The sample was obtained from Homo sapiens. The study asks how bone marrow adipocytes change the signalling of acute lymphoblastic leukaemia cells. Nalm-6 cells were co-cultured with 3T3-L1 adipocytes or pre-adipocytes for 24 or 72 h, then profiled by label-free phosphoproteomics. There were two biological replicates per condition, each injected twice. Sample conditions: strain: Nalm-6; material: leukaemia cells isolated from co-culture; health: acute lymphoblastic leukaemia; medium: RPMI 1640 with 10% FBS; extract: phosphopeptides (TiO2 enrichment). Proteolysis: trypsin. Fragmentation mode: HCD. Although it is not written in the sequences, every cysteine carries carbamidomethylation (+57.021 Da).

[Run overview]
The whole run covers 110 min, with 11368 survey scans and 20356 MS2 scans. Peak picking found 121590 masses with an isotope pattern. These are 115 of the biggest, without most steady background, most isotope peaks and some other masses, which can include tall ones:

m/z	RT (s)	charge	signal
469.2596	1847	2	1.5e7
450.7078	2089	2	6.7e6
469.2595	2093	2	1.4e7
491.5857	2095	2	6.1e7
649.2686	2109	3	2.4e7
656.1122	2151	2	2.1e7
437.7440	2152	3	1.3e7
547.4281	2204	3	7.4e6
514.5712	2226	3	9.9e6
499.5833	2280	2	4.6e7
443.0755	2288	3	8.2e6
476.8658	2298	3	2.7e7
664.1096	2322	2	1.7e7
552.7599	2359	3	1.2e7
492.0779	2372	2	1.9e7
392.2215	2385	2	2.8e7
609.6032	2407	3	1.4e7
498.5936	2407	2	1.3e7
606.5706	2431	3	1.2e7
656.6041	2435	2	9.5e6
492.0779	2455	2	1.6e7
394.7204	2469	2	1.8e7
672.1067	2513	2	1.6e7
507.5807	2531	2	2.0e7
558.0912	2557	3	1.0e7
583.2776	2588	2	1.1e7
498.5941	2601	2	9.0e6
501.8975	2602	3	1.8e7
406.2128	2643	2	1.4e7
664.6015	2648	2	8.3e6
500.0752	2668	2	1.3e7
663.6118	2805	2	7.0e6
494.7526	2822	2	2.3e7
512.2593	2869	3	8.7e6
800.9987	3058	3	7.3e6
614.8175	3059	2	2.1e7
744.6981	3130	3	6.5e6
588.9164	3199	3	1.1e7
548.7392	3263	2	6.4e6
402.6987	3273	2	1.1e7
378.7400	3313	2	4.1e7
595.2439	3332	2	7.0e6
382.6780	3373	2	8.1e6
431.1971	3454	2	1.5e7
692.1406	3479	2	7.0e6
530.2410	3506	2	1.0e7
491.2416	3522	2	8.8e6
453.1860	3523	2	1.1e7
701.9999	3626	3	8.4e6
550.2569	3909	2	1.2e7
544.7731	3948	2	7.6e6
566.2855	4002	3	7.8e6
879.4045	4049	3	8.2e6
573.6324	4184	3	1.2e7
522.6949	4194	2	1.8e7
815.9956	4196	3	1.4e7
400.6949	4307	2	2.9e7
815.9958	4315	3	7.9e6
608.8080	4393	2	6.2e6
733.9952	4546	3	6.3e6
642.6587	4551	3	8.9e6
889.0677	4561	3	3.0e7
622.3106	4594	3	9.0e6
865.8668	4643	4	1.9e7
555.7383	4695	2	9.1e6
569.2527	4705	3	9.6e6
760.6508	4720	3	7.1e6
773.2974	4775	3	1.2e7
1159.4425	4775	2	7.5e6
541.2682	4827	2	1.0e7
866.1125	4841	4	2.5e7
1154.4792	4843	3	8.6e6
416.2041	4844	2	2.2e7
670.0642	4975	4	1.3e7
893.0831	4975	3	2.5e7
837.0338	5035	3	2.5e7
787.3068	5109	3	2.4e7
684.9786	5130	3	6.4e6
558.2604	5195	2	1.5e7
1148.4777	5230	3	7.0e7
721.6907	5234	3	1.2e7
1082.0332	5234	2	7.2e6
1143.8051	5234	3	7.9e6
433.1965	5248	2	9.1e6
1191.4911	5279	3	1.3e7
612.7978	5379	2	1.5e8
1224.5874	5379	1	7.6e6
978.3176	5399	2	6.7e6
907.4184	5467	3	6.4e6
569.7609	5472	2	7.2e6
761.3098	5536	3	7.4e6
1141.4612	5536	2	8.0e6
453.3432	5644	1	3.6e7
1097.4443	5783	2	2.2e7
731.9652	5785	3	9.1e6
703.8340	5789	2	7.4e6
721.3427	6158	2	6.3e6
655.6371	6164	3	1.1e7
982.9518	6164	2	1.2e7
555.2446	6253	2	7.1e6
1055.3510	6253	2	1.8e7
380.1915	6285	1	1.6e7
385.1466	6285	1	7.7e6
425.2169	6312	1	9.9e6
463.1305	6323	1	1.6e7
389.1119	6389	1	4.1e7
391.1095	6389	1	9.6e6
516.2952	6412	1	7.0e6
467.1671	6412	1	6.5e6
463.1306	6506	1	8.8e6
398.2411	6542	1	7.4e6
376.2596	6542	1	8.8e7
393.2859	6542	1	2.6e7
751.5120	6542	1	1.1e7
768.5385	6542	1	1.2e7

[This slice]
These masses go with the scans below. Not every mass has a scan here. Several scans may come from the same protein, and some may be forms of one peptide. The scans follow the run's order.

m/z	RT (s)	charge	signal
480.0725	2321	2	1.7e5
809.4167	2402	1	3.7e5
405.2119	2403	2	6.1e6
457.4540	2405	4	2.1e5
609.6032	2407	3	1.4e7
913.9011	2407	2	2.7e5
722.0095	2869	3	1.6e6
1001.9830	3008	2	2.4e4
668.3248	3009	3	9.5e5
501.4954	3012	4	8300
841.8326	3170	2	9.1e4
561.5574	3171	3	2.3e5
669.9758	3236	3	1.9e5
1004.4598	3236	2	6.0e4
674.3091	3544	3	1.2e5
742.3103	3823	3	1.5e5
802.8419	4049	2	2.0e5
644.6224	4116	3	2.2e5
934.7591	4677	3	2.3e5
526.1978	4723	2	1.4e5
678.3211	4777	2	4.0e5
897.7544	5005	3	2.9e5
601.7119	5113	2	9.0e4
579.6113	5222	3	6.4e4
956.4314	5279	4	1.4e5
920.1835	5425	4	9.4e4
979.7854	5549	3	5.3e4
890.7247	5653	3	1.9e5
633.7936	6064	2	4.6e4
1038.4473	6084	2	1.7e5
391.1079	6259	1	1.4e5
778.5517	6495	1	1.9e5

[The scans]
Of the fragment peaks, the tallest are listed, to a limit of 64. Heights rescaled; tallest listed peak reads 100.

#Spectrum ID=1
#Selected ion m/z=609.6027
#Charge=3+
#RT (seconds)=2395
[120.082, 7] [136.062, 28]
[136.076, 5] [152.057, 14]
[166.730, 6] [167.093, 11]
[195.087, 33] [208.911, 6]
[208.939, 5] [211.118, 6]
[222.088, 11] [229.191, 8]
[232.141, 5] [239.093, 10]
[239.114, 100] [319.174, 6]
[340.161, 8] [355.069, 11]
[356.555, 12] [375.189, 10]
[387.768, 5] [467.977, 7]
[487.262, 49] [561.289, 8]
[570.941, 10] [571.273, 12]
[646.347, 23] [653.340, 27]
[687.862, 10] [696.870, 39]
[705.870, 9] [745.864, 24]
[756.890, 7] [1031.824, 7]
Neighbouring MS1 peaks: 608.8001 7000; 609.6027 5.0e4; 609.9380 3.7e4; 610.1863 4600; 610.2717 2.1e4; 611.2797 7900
Best match: THTTALAGRS(ph)PS(ph)PASGR, 0.70; THTT(ph)ALAGRSPS(ph)PASGR, 0.15
These differ only in where the modification sits.
Assignments for the first candidate:
211.118 a(2)
232.141 y(2)
239.114 b(2)
319.174 y(3)
340.161 b(3)
487.262 y(5)
653.340 y(7)-H3PO4
745.864 y(15)-H3PO4++

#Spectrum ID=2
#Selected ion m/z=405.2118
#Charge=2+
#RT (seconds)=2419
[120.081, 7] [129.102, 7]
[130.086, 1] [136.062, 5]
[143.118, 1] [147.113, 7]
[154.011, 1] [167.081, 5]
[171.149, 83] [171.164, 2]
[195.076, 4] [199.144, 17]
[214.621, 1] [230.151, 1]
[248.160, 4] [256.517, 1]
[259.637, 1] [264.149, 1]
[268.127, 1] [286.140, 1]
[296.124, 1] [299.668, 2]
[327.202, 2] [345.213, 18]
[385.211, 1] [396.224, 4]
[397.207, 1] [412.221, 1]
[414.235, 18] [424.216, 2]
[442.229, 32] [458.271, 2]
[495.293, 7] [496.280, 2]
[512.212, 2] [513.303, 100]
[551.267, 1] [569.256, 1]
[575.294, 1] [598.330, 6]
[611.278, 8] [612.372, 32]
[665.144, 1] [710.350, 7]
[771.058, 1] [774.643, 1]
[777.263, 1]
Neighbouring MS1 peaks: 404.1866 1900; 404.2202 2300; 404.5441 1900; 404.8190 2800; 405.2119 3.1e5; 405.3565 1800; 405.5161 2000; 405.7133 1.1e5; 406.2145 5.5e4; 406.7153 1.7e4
Best match: VVVS(ph)PTK, 0.99
Assignments:
129.102 y(1)-H2O
130.086 y(1)-NH3
147.113 y(1)
171.149 a(2)
199.144 b(2)
230.151 y(2)-H2O
248.160 y(2)
327.202 y(3)-H2O
345.213 y(3)
414.235 y(4)-H3PO4
512.212 y(4)
513.303 y(5)-H3PO4
611.278 y(5)
612.372 y(6)-H3PO4
710.350 y(6)

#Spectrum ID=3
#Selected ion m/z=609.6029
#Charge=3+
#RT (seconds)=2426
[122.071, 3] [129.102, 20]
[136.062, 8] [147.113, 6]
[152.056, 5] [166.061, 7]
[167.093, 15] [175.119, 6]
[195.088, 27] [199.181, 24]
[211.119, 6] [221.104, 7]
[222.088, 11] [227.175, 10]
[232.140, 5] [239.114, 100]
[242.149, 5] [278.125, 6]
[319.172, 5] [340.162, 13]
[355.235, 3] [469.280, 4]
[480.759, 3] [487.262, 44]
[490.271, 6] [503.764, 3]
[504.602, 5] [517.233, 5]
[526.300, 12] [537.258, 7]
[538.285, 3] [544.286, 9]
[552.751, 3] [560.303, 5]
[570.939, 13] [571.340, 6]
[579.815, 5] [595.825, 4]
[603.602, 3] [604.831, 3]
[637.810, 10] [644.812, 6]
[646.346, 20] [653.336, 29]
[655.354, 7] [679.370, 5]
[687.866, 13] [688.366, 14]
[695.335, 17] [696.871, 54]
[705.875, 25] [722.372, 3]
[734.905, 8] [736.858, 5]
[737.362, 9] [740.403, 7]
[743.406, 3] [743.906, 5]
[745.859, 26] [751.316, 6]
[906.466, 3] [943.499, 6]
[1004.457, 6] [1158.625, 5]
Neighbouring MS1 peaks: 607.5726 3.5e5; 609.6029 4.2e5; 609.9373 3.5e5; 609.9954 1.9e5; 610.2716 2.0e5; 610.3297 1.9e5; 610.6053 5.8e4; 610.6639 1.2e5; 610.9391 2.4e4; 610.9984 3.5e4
Best match: THTTALAGRS(ph)PS(ph)PASGR, 0.99
Assignments:
175.119 y(1)
211.119 a(2)
221.104 b(2)-H2O
232.140 y(2)
239.114 b(2)
242.149 internal LAG
319.172 y(3)
340.162 b(3)
487.262 y(5)
517.233 y(10)-H3PO4++
538.285 b(11)-H3PO4++
552.751 y(11)-H3PO4++
603.602 precursor-H2O+++
644.812 y(13)-H3PO4++
653.336 y(7)-H3PO4
695.335 y(14)-H3PO4++
745.859 y(15)-H3PO4++
751.316 y(7)

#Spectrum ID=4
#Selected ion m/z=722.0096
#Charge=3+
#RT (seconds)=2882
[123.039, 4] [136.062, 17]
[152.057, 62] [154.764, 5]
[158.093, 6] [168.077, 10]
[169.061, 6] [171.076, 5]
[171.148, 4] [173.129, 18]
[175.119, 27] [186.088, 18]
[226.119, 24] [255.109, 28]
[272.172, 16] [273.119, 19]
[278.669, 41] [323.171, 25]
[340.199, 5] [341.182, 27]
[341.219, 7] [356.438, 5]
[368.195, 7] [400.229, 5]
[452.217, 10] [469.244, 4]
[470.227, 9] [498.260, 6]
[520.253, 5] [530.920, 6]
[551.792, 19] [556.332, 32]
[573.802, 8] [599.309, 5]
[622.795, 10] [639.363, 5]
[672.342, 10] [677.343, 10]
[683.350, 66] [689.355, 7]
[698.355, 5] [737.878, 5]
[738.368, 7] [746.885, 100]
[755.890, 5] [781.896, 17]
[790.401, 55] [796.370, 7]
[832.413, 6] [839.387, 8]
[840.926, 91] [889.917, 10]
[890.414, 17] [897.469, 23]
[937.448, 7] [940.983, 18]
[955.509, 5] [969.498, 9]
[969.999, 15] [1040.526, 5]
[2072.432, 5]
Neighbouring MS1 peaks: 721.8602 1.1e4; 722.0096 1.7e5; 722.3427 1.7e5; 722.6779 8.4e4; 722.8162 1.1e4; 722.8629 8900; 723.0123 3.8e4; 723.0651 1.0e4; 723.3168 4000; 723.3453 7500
Best match: QGSITSPQANEQSVT(ph)PQRR, 0.85; QGSITSPQANEQS(ph)VTPQRR, 0.10
These differ only in where the modification sits.
Assignments for the first candidate:
158.093 a(2)
168.077 b(2)-H2O
169.061 b(2)-NH3
175.119 y(1)
186.088 b(2)
226.119 internal PQ
255.109 b(3)-H2O
273.119 b(3)
278.669 y(4)++
368.195 b(4)-H2O
469.244 b(5)-H2O
470.227 b(5)-NH3
556.332 y(4)
639.363 y(5)-H3PO4
689.355 precursor-H3PO4+++
698.355 y(12)-H3PO4++
746.885 y(13)-H3PO4++
790.401 y(14)-H3PO4++
839.387 y(14)++
840.926 y(15)-H3PO4++
889.917 y(15)++
890.414 y(15)++ M+1
897.469 y(16)-H3PO4++
937.448 y(16)-H2O++
940.983 y(17)-H3PO4++
969.498 y(18)-H3PO4++
969.999 y(18)-H3PO4++ M+1

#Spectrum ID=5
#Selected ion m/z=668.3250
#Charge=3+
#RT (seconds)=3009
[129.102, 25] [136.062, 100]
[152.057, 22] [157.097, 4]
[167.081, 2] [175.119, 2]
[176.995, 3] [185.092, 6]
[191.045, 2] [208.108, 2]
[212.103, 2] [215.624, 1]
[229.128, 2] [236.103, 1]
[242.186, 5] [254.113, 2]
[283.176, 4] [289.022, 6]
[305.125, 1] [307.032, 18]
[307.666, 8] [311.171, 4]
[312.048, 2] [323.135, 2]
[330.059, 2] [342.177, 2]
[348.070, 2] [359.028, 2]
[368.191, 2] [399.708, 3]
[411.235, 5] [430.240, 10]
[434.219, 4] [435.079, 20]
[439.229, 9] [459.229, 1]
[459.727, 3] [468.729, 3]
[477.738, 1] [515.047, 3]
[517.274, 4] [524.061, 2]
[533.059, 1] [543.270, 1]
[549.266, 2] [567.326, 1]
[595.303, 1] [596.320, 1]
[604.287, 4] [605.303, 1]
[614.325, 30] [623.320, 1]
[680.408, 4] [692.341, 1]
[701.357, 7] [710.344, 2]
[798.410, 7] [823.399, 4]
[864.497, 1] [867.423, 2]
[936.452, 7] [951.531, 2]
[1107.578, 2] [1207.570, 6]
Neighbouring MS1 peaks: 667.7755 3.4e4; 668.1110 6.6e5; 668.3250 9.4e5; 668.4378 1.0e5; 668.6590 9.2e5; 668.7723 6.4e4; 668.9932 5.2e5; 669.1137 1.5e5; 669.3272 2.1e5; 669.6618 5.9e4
Best match: LKPGGVGAPSSSS(ph)PSPSPSAR, 0.95
Assignments:
175.119 y(1)
212.103 internal PGG
215.624 y(4)++
229.128 y(2)-NH3
242.186 b(2)
283.176 internal KPG
307.666 y(6)++
311.171 internal PGGV
342.177 y(7)-H2O++
368.191 internal PGGVG
399.708 y(8)++
430.240 y(4)
434.219 y(9)-H3PO4++
439.229 internal PGGVGA
477.738 y(10)-H3PO4++
517.274 y(5)
596.320 y(6)-H2O
614.325 y(6)
680.408 b(8)
701.357 y(7)
798.410 y(8)
864.497 b(10)
867.423 y(9)-H3PO4
951.531 b(11)
1107.578 b(13)-H3PO4

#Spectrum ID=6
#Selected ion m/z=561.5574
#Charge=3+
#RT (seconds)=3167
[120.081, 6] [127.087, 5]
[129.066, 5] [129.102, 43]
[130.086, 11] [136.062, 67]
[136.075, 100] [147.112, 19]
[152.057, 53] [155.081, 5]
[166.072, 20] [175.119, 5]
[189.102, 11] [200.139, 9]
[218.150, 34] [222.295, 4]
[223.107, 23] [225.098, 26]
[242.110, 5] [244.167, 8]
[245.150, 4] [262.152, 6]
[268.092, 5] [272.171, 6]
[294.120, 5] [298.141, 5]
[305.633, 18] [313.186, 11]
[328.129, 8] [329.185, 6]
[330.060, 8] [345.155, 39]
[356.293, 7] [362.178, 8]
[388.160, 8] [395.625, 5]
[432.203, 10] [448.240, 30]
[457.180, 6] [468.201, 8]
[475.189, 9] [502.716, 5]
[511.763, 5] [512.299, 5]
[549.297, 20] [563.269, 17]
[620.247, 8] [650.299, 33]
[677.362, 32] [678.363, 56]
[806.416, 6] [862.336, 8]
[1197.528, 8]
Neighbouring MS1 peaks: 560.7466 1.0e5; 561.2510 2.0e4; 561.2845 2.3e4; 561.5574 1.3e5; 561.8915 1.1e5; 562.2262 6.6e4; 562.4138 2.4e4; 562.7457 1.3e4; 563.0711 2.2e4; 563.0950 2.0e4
Best match: YSHSYLS(ph)DSDTEAK, 0.85; YSHS(ph)YLSDSDTEAK, 0.10
These differ only in where the modification sits.
Assignments for the first candidate:
129.102 y(1)-H2O
130.086 y(1)-NH3
136.075 imm(Y)
147.112 y(1)
200.139 y(2)-H2O
218.150 y(2)
223.107 a(2)
329.185 y(3)-H2O
388.160 b(3)
448.240 y(4)
457.180 b(4)-H2O
468.201 b(8)-H3PO4++
475.189 b(4)
563.269 y(5)
620.247 b(5)-H2O
650.299 y(6)
1197.528 y(11)-H3PO4

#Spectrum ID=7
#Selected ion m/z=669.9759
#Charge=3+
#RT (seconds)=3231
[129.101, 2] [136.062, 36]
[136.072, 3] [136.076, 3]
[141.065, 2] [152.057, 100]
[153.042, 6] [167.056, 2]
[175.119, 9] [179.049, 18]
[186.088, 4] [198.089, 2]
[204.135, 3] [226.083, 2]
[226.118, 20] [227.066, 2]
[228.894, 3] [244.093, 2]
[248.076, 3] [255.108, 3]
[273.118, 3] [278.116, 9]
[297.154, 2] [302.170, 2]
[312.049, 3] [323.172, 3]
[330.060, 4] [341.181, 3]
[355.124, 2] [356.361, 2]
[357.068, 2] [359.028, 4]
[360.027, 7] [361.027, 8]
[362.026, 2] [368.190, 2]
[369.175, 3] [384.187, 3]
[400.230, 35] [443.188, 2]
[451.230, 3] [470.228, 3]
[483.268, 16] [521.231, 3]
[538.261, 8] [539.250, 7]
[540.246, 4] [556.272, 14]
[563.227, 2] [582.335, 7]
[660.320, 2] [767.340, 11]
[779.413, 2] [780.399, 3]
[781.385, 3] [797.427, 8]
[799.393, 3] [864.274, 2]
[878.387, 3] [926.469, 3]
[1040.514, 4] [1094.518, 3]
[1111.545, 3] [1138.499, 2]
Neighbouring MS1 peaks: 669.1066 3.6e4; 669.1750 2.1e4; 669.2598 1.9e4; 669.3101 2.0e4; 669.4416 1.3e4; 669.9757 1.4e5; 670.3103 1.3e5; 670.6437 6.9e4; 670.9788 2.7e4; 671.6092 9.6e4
Against scan 4, the neutral mass is about 156.10 Da lighter. Shared peaks include that scan's b(2), b(3) and y(1). Shifted by that mass: that scan's y(4) to 400.230 (y(3) here).
Best match: QGSITSPQANEQSVT(ph)PQR, 0.99
Assignments:
175.119 y(1)
186.088 b(2)
255.108 b(3)-H2O
273.118 b(3)
297.154 internal PQA
302.170 internal SIT
368.190 b(4)-H2O
369.175 b(4)-NH3
384.187 internal SPQA
400.230 y(3)
443.188 internal QANE
470.228 b(5)-NH3
483.268 y(4)-H3PO4
556.272 b(6)-H2O
563.227 y(4)-H2O
582.335 y(5)-H3PO4
767.340 y(6)
781.385 b(8)-H2O
797.427 y(7)-H3PO4
799.393 b(8)
878.387 y(7)-NH3
926.469 y(8)-H3PO4
1040.514 y(9)-H3PO4
1111.545 y(10)-H3PO4
1138.499 y(9)

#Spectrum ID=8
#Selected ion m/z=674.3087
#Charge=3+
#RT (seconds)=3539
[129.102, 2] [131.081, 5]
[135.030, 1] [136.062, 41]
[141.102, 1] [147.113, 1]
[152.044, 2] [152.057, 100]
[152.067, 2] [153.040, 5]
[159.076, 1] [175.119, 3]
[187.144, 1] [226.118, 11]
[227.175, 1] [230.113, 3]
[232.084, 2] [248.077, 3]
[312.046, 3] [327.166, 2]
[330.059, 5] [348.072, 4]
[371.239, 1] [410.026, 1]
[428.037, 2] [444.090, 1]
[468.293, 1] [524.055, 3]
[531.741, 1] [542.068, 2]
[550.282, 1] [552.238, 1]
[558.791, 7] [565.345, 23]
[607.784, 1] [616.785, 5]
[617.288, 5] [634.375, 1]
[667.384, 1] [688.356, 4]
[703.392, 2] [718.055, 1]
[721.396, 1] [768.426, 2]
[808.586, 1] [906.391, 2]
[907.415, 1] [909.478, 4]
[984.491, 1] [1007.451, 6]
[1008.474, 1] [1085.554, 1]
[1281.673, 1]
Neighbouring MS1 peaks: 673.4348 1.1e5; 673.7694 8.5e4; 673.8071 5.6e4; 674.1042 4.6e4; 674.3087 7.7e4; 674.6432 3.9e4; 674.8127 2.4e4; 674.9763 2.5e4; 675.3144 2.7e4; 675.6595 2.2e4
Best match: SAES(ph)PTSPVTSETGSTFKK, 0.55; SAESPTS(ph)PVTSETGSTFKK, 0.30
These differ only in where the modification sits.
Assignments for the first candidate:
129.102 y(1)-H2O
131.081 a(2)
147.113 y(1)
159.076 b(2)
667.384 y(6)
768.426 y(7)
984.491 y(9)
1085.554 y(10)
1281.673 y(12)

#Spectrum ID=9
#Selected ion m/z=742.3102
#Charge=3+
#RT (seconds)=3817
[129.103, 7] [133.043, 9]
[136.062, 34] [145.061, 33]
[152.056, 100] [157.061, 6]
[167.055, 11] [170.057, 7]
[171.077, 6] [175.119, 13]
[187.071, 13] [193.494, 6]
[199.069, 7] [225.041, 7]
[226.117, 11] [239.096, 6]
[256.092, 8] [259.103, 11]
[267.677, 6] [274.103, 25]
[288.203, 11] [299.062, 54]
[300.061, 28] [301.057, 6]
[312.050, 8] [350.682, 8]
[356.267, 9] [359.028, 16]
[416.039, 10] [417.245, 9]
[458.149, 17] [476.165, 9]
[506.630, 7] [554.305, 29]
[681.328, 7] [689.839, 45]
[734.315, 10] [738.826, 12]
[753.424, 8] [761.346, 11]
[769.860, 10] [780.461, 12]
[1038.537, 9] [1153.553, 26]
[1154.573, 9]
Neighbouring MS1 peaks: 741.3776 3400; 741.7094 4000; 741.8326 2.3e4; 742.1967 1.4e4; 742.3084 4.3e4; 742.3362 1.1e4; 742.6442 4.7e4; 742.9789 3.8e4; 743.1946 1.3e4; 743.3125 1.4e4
Best match: SGESDICPQDSS(ph)TNIHELR, 0.40; SGESDICPQDS(ph)STNIHELR, 0.30; SGESDICPQDSST(ph)NIHELR, 0.25
These differ only in where the modification sits.
Assignments for the first candidate:
133.043 imm(C(cam))
145.061 b(2)
175.119 y(1)
256.092 b(3)-H2O
274.103 b(3)
288.203 y(2)
417.245 y(3)
458.149 b(5)-H2O
476.165 b(5)
554.305 y(4)
689.839 y(12)-H3PO4++
738.826 y(12)++
769.860 y(13)-H3PO4++
1038.537 y(9)-H3PO4
1153.553 y(10)-H3PO4

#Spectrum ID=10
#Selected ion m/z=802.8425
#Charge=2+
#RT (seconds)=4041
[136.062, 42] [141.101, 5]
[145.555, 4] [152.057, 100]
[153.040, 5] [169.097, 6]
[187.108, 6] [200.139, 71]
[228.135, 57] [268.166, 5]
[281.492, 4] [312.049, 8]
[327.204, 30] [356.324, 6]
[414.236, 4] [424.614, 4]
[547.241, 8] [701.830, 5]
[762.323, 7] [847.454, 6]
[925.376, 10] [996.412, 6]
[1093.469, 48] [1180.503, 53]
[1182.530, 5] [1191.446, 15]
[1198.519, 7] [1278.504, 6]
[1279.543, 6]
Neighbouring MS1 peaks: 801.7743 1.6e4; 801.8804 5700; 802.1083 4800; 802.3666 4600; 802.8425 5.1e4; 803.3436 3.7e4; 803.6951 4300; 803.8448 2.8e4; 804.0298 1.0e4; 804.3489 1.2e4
Best match: NLVSPAYCTQES(ph)R, 0.70; NLVSPAYCT(ph)QESR, 0.25
These differ only in where the modification sits.
Assignments for the first candidate:
141.101 internal PA-CO
169.097 internal PA
187.108 internal VS
200.139 a(2)
228.135 b(2)
327.204 b(3)
414.236 b(4)
547.241 y(9)-H3PO4++
762.323 y(6)-H3PO4
1093.469 y(9)-H3PO4
1180.503 y(10)-H3PO4
1191.446 y(9)

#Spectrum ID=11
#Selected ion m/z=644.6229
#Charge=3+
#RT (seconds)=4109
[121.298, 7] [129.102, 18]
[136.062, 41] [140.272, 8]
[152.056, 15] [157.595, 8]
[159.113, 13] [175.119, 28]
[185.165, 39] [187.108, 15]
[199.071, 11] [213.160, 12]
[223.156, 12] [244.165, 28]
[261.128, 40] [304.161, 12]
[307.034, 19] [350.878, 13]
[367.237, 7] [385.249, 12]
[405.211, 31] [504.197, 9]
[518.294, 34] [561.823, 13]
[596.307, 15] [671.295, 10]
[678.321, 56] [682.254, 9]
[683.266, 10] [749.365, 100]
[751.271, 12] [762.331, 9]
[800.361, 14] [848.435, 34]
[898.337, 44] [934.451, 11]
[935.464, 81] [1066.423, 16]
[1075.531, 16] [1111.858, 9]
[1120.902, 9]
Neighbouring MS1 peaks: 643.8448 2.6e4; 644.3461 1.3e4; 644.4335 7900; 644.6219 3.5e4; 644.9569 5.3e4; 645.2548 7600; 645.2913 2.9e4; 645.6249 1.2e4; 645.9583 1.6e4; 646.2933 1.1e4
Best match: KGSS(ph)GNASEVSVACLTER, 0.50; KGS(ph)SGNASEVSVACLTER, 0.50
These differ only in where the modification sits.
Assignments for the first candidate:
159.113 internal VS-CO
175.119 y(1)
187.108 internal VS
304.161 y(2)
405.211 y(3)
518.294 y(4)
678.321 y(5)
682.254 b(7)
749.365 y(6)
751.271 b(8)-H2O
800.361 b(9)-H3PO4
848.435 y(7)
898.337 b(9)
935.464 y(8)
1066.423 b(11)-H2O

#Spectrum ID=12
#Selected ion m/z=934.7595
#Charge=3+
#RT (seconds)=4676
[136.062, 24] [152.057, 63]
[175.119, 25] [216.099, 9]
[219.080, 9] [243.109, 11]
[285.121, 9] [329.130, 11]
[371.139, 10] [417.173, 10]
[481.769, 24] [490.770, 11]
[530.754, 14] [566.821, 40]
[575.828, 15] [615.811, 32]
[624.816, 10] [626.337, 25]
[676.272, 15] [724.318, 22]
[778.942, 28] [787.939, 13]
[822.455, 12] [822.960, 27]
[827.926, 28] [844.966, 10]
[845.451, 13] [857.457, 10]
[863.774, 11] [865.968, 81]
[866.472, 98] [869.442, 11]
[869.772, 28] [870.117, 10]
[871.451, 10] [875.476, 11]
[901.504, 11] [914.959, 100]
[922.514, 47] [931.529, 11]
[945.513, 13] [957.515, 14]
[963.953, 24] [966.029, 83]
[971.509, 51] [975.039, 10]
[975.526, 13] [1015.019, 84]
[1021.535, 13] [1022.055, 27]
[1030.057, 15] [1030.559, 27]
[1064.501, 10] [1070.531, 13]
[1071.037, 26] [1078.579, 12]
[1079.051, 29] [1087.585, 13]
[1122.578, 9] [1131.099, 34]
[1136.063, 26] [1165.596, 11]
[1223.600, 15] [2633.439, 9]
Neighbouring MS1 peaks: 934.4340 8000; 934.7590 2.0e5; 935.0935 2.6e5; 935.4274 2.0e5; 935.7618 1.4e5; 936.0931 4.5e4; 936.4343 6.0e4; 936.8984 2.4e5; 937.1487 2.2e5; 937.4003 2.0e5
Best match: AGMSSNQSISS(ph)PVLDAVPRTPS(ph)RER, 0.50; AGMSSNQSISSPVLDAVPRT(ph)PS(ph)RER, 0.30; AGMSSNQSISS(ph)PVLDAVPRT(ph)PSRER, 0.05
These differ only in where the modification sits.
Assignments for the first candidate:
175.119 y(1)
329.130 b(4)-H2O
417.173 internal SSNQ
490.770 y(8)-H3PO4++
530.754 y(8)-H2O++
575.828 y(10)-H3PO4++
615.811 y(10)-H2O++
624.816 y(10)++
626.337 y(5)-H3PO4
676.272 b(7)
724.318 y(5)
787.939 y(14)-H3PO4++
827.926 y(14)-H2O++
871.451 y(15)-H3PO4++
914.959 y(16)-H3PO4++
963.953 y(16)++
971.509 y(17)-H3PO4++
1015.019 y(18)-H3PO4++
1079.051 y(19)-H3PO4++
1136.063 y(20)-H3PO4++

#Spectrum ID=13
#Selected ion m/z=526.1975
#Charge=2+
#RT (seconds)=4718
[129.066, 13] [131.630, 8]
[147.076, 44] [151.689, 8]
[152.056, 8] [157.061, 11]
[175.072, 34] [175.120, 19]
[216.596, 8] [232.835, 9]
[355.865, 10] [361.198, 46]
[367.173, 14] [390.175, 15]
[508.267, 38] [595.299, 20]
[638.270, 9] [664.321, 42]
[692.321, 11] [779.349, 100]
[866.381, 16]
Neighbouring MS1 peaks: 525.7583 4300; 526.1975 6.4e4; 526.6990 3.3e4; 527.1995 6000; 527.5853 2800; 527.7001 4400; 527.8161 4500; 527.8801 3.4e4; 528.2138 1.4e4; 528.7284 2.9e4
Best match: SSDS(ph)SFWR, 0.98
Assignments:
147.076 a(2)
157.061 b(2)-H2O
175.072 b(2)
175.120 y(1)
361.198 y(2)
390.175 y(6)-H3PO4++
508.267 y(3)
595.299 y(4)
664.321 y(5)-H3PO4
779.349 y(6)-H3PO4
866.381 y(7)-H3PO4

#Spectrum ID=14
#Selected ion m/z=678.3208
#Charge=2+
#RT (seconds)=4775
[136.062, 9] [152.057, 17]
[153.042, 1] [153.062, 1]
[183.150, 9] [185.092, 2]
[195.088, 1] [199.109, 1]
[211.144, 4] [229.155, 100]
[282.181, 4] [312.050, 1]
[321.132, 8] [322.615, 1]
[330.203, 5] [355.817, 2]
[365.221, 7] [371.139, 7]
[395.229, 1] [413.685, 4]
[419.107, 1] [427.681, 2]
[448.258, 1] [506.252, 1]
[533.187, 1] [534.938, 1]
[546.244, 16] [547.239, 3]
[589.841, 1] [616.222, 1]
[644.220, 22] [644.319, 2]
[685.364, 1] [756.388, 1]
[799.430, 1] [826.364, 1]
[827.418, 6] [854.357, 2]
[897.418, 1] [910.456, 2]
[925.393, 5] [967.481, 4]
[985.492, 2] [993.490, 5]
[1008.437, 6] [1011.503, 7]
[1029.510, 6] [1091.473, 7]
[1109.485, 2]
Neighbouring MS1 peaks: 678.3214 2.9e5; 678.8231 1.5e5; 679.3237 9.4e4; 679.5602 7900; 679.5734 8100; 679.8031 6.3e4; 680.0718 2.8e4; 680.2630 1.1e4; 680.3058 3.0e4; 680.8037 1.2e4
Best match: HGGS(ph)PQPLATTPL, 0.99
Assignments:
195.088 b(2)
199.109 internal TP
211.144 y(2)-H2O
229.155 y(2)
282.181 internal PLA
321.132 b(4)-H3PO4
322.615 b(6)++
330.203 y(3)
371.139 b(7)++
419.107 b(4)
427.681 b(8)++
546.244 b(6)-H3PO4
616.222 a(6)
644.220 b(6)
826.364 a(8)
827.418 b(9)-H3PO4
854.357 b(8)
925.393 b(9)
1008.437 b(10)-H2O
1029.510 b(11)-H3PO4
1109.485 b(11)-H2O

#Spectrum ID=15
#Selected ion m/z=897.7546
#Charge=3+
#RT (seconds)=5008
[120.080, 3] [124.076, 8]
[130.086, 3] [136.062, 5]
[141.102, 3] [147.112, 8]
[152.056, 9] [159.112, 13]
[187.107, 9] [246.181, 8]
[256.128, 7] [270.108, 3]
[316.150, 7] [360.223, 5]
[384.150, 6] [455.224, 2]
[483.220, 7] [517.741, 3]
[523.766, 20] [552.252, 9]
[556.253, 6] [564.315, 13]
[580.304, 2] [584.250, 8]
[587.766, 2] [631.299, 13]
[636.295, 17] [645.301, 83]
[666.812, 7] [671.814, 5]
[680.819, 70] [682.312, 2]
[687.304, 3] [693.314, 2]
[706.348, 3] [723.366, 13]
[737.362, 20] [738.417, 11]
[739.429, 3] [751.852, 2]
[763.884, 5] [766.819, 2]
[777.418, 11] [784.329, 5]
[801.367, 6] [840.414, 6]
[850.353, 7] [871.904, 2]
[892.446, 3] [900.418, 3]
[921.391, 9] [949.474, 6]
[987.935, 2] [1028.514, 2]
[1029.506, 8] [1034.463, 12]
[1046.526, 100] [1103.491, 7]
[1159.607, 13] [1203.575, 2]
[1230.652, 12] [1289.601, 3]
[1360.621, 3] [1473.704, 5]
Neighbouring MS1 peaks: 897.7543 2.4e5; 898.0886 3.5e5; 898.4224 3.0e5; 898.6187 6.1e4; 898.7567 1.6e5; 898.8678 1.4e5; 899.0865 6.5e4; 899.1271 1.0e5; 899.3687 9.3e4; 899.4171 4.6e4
Best match: LCGPRPGPGGGNGGPAGGGHGNPPGGGGSGPK, 0.60
Assignments:
130.086 y(1)-NH3
147.112 y(1)
552.252 b(12)-NH3++
636.295 y(16)-H2O++
645.301 y(16)++
671.814 y(17)-H2O++
680.819 y(17)++
693.314 b(16)-NH3++
871.904 y(22)++
892.446 b(9)
900.418 y(23)++
949.474 b(10)
1103.491 b(12)-NH3
1289.601 y(16)
1360.621 y(17)

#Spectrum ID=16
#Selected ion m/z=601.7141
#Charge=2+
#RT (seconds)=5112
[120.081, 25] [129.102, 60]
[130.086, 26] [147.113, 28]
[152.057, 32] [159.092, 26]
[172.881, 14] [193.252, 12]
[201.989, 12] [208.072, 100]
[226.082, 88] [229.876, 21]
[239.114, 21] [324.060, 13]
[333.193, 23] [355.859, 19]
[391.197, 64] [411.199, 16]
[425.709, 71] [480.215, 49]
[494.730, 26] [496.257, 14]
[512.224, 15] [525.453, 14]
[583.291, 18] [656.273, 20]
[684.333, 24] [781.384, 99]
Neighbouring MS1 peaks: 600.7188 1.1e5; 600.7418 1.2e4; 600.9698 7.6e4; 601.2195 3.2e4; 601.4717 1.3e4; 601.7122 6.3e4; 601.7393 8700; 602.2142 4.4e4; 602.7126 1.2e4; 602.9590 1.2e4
Best match: S(ph)SS(ph)PTSYWK, 0.65; SS(ph)S(ph)PTSYWK, 0.30
These differ only in where the modification sits.
Assignments for the first candidate:
129.102 y(1)-H2O
130.086 y(1)-NH3
147.113 y(1)
159.092 imm(W)
324.060 b(3)-H3PO4
333.193 y(2)
391.197 y(6)++
425.709 y(7)-H3PO4++
496.257 y(3)
583.291 y(4)
684.333 y(5)
781.384 y(6)

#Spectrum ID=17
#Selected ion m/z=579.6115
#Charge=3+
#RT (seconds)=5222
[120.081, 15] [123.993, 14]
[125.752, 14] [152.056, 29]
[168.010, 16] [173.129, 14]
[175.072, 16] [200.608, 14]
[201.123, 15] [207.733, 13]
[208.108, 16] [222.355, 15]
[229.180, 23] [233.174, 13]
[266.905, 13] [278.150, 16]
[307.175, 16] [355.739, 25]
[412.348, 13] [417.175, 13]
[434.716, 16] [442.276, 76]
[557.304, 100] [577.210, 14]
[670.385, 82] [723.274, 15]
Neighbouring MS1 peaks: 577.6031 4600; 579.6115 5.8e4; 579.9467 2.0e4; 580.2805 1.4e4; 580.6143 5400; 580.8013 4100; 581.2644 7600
Best match: SSNQSISS(ph)PVLDAVPR, 0.55; SSNQSIS(ph)SPVLDAVPR, 0.20; SSNQS(ph)ISSPVLDAVPR, 0.10
These differ only in where the modification sits.
Assignments for the first candidate:
173.129 internal SI-CO
175.072 b(2)
201.123 internal SI
417.175 b(4)
442.276 y(4)
557.304 y(5)
670.385 y(6)

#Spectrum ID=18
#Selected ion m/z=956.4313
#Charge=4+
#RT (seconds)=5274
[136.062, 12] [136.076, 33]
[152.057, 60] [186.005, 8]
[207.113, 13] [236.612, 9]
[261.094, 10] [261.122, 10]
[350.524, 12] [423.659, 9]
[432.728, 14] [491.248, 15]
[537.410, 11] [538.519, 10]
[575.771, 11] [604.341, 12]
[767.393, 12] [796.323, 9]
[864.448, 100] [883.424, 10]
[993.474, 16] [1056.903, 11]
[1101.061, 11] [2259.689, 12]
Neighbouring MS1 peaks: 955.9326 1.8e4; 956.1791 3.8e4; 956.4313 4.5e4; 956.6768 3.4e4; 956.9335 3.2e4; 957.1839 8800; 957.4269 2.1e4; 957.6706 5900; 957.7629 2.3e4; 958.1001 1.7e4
Best match: YAQGFLPEKLPQQDHTTTTDS(ph)EMEEPYLQESK isolated at M+2, 0.20; YAQGFLPEKLPQQDHTTT(ph)TDSEMEEPYLQESK isolated at M+2, 0.10; YAQGFLPEKLPQQDHTT(ph)TTDSEMEEPYLQESK isolated at M+2, 0.10; YAQGFLPEKLPQQDHT(ph)TTTDSEMEEPYLQESK isolated at M+2, 0.10
These differ only in where the modification sits.
Assignments for the first candidate:
136.076 imm(Y)
207.113 a(2)
261.122 internal PY
432.728 y(7)++
491.248 y(4)
767.393 y(6)
864.448 y(7)

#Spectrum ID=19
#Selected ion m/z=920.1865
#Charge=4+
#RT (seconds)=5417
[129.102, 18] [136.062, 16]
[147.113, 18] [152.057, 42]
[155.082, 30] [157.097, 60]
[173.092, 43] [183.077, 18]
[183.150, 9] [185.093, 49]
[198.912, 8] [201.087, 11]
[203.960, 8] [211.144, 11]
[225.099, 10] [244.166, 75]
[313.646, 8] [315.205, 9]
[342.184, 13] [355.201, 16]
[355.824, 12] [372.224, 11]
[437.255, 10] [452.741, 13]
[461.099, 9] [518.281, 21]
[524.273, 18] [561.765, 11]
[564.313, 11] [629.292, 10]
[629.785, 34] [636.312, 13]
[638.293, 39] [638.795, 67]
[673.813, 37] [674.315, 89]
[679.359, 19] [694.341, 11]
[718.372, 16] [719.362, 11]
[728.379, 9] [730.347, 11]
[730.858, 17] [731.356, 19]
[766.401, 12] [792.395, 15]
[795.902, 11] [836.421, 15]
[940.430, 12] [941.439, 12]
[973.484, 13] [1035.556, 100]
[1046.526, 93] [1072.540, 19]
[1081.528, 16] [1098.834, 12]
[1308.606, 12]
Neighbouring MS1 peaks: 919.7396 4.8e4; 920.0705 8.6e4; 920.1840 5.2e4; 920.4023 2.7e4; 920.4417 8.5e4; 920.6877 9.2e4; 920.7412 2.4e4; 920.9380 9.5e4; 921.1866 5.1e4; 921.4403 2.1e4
Best match: EAPS(ph)PLMIHSPQMSQFQSLTHQSPPQQNVQPK, 0.25; EAPSPLMIHS(ph)PQMSQFQSLTHQSPPQQNVQPK, 0.20; EAPSPLMIHSPQMSQFQSLTHQS(ph)PPQQNVQPK, 0.10
These differ only in where the modification sits.
Assignments for the first candidate:
129.102 y(1)-H2O
147.113 y(1)
173.092 a(2)
183.077 b(2)-H2O
201.087 b(2)
244.166 y(2)
342.184 internal PLM
355.201 y(3)-NH3
372.224 y(3)
518.281 y(9)++
679.359 internal PLMIHS
836.421 y(15)-NH3++
1035.556 y(9)
1046.526 y(18)++
1081.528 y(19)-NH3++

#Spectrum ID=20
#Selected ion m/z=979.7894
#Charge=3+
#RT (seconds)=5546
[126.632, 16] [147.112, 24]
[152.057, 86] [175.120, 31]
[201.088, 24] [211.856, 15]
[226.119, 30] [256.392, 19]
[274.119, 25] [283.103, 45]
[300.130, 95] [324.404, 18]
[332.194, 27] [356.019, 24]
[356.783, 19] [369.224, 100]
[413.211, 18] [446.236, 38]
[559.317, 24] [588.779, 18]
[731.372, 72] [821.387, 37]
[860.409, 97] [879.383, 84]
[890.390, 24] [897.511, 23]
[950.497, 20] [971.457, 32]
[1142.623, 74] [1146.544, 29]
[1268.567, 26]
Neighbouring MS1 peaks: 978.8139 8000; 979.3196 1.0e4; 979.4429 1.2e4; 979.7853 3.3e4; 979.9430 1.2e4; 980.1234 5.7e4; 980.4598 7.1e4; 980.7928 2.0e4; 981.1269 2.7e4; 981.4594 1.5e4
Best match: NGQLSTINGVAEQDELS(ph)LQEGDLNGQK, 0.80; NGQLS(ph)TINGVAEQDELSLQEGDLNGQK, 0.05
These differ only in where the modification sits.
Assignments for the first candidate:
147.112 y(1)
201.088 internal AE
283.103 b(3)-NH3
300.130 b(3)
332.194 y(3)
413.211 b(4)
446.236 y(4)
559.317 y(5)
731.372 y(7)
860.409 y(8)
971.457 y(9)-NH3
1268.567 y(11)

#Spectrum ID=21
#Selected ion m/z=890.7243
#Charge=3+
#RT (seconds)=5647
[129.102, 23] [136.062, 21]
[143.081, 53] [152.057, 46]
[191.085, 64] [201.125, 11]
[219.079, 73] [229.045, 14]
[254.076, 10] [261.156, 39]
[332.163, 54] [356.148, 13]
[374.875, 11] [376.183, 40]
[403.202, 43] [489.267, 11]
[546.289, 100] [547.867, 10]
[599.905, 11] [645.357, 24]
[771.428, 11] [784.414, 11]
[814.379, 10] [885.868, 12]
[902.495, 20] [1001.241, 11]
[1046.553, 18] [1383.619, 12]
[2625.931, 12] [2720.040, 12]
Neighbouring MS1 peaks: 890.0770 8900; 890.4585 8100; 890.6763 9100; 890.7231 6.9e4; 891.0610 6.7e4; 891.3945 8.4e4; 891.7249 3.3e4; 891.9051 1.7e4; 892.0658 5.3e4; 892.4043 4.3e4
Best match: SMLAIS(ph)GHLDSDDDSGSGSLVGIDNK, 0.40; SMLAISGHLDS(ph)DDDSGSGSLVGIDNK, 0.30; SMLAISGHLDSDDDS(ph)GSGSLVGIDNK, 0.20
These differ only in where the modification sits.
Assignments for the first candidate:
129.102 y(1)-H2O
191.085 a(2)
201.125 internal SL
219.079 b(2)
261.156 y(2)
332.163 b(3)
376.183 y(3)
403.202 b(4)
489.267 y(4)
546.289 y(5)
645.357 y(6)
902.495 y(9)
1046.553 y(11)

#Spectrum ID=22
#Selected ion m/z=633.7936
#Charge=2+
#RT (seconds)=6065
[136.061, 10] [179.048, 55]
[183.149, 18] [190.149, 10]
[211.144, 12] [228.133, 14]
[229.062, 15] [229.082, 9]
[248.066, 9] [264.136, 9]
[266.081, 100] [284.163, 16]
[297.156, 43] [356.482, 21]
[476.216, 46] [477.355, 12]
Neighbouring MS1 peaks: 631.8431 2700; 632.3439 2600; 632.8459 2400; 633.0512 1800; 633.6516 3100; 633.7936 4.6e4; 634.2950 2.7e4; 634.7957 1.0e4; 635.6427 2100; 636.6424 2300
Best match: VQS(ph)LPSVPLSC, 0.75; VQSLPS(ph)VPLSC, 0.20
These differ only in where the modification sits.
Assignments for the first candidate:
179.048 y(1)
183.149 internal LP-CO
211.144 internal LP
228.133 b(2)
248.066 y(2)-H2O
266.081 y(2)
284.163 internal PSV
297.156 b(3)-H3PO4
476.216 y(4)

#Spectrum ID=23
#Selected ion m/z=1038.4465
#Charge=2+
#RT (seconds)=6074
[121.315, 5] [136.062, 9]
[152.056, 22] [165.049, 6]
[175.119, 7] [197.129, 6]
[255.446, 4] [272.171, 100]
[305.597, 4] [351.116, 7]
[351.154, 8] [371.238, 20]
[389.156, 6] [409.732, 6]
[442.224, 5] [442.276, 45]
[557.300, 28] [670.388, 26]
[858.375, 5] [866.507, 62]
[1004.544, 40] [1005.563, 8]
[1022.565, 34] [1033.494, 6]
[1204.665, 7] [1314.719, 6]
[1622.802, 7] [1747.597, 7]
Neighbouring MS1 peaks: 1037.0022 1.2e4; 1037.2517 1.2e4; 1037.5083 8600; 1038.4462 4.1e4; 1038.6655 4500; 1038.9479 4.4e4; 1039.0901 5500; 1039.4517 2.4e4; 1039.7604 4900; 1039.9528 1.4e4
Best match: AGMSSNQS(ph)ISS(ph)PVLDAVPR, 0.35; AGMS(ph)SNQSISS(ph)PVLDAVPR, 0.30; AGMSS(ph)NQSISS(ph)PVLDAVPR, 0.30
These differ only in where the modification sits.
Assignments for the first candidate:
175.119 y(1)
197.129 internal PV
272.171 y(2)
371.238 y(3)
442.276 y(4)
557.300 y(5)
670.388 y(6)
858.375 b(9)-H3PO4
866.507 y(8)
1022.565 y(10)-H3PO4
1033.494 y(9)

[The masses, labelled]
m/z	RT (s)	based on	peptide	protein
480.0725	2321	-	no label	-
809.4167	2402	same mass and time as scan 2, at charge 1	VVVS(ph)PTK	NCL
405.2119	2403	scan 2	VVVS(ph)PTK	NCL
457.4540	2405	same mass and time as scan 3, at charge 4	THTTALAGRS(ph)PS(ph)PASGR	SRRM2
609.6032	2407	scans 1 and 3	THTTALAGRS(ph)PS(ph)PASGR	SRRM2
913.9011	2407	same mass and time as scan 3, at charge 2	THTTALAGRS(ph)PS(ph)PASGR	SRRM2
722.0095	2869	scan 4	QGSITSPQANEQSVT(ph)PQRR (site uncertain)	SRRM2
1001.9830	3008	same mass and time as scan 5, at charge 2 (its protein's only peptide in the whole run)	LKPGGVGAPSSSS(ph)PSPSPSAR	SYMPK (rests on one peptide)
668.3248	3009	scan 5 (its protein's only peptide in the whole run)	LKPGGVGAPSSSS(ph)PSPSPSAR	SYMPK (rests on one peptide)
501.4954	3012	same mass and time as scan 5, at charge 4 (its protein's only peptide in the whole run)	LKPGGVGAPSSSS(ph)PSPSPSAR	SYMPK (rests on one peptide)
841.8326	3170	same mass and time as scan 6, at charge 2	YSHSYLS(ph)DSDTEAK (site uncertain)	MYO18A
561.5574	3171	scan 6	YSHSYLS(ph)DSDTEAK (site uncertain)	MYO18A
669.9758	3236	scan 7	QGSITSPQANEQSVT(ph)PQR	SRRM2
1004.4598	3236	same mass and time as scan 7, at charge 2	QGSITSPQANEQSVT(ph)PQR	SRRM2
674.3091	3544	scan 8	SAES(ph)PTSPVTSETGSTFKK (site uncertain)	AKAP12
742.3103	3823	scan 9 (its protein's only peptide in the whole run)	SGESDICPQDSS(ph)TNIHELR (site uncertain)	PNPLA2 (rests on one peptide)
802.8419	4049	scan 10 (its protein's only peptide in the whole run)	NLVSPAYCTQES(ph)R (site uncertain)	TXLNG (rests on one peptide)
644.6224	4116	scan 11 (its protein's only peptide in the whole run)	KGSS(ph)GNASEVSVACLTER (site uncertain)	SPECC1L (rests on one peptide)
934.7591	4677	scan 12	AGMSSNQSISS(ph)PVLDAVPRTPS(ph)RER (site uncertain)	SRRM2
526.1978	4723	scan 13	SSDS(ph)SFWR	TCL1A
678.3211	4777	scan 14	HGGS(ph)PQPLATTPL	SRRM2
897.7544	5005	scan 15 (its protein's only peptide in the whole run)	LCGPRPGPGGGNGGPAGGGHGNPPGGGGSGPK (uncertain)	KCNAB3, if the peptide is right (rests on one peptide)
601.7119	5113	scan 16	S(ph)SS(ph)PTSYWK (site uncertain)	MYO18A
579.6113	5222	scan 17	SSNQSISS(ph)PVLDAVPR (site uncertain)	SRRM2
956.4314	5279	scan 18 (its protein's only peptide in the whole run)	YAQGFLPEKLPQQDHTTTTDS(ph)EMEEPYLQESK isolated at M+2 (only a guess)	PHC2, if the peptide is right (rests on one peptide)
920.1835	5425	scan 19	EAPS(ph)PLMIHSPQMSQFQSLTHQSPPQQNVQPK (only a guess)	BRD4, if the peptide is right
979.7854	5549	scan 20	NGQLSTINGVAEQDELS(ph)LQEGDLNGQK (site uncertain)	AKAP12
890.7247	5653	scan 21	SMLAIS(ph)GHLDSDDDSGSGSLVGIDNK (site uncertain)	TSC22D4
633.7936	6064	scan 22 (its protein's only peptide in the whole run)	VQS(ph)LPSVPLSC (site uncertain)	PNPLA2 (rests on one peptide)
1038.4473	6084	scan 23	AGMSSNQS(ph)ISS(ph)PVLDAVPR (site uncertain)	SRRM2
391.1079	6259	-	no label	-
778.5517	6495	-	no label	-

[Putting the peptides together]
- Scans 1, 3, 4, 7, 12, 14, 17 and 23: 7 peptides of Serine/arginine repetitive matrix protein 2 (SRRM2, Q9UQ35). These scans cover residues 286-302, 374-386, 852-870 and 1394-1418 of its 2752 residues.
- Scans 6 and 16: 2 peptides of Unconventional myosin-XVIIIa (MYO18A, Q92614). These scans cover residues 2005-2013 and 2035-2048 of its 2054 residues.
- Scans 8 and 20: 2 peptides of A-kinase anchor protein 12 (AKAP12, Q02952). These scans cover residues 59-85 and 280-298 of its 1782 residues.
- Scans 9 and 22: 2 peptides of Patatin-like phospholipase domain-containing protein 2 (PNPLA2, Q96AD5). These scans cover residues 188-206 and 402-412 of its 504 residues.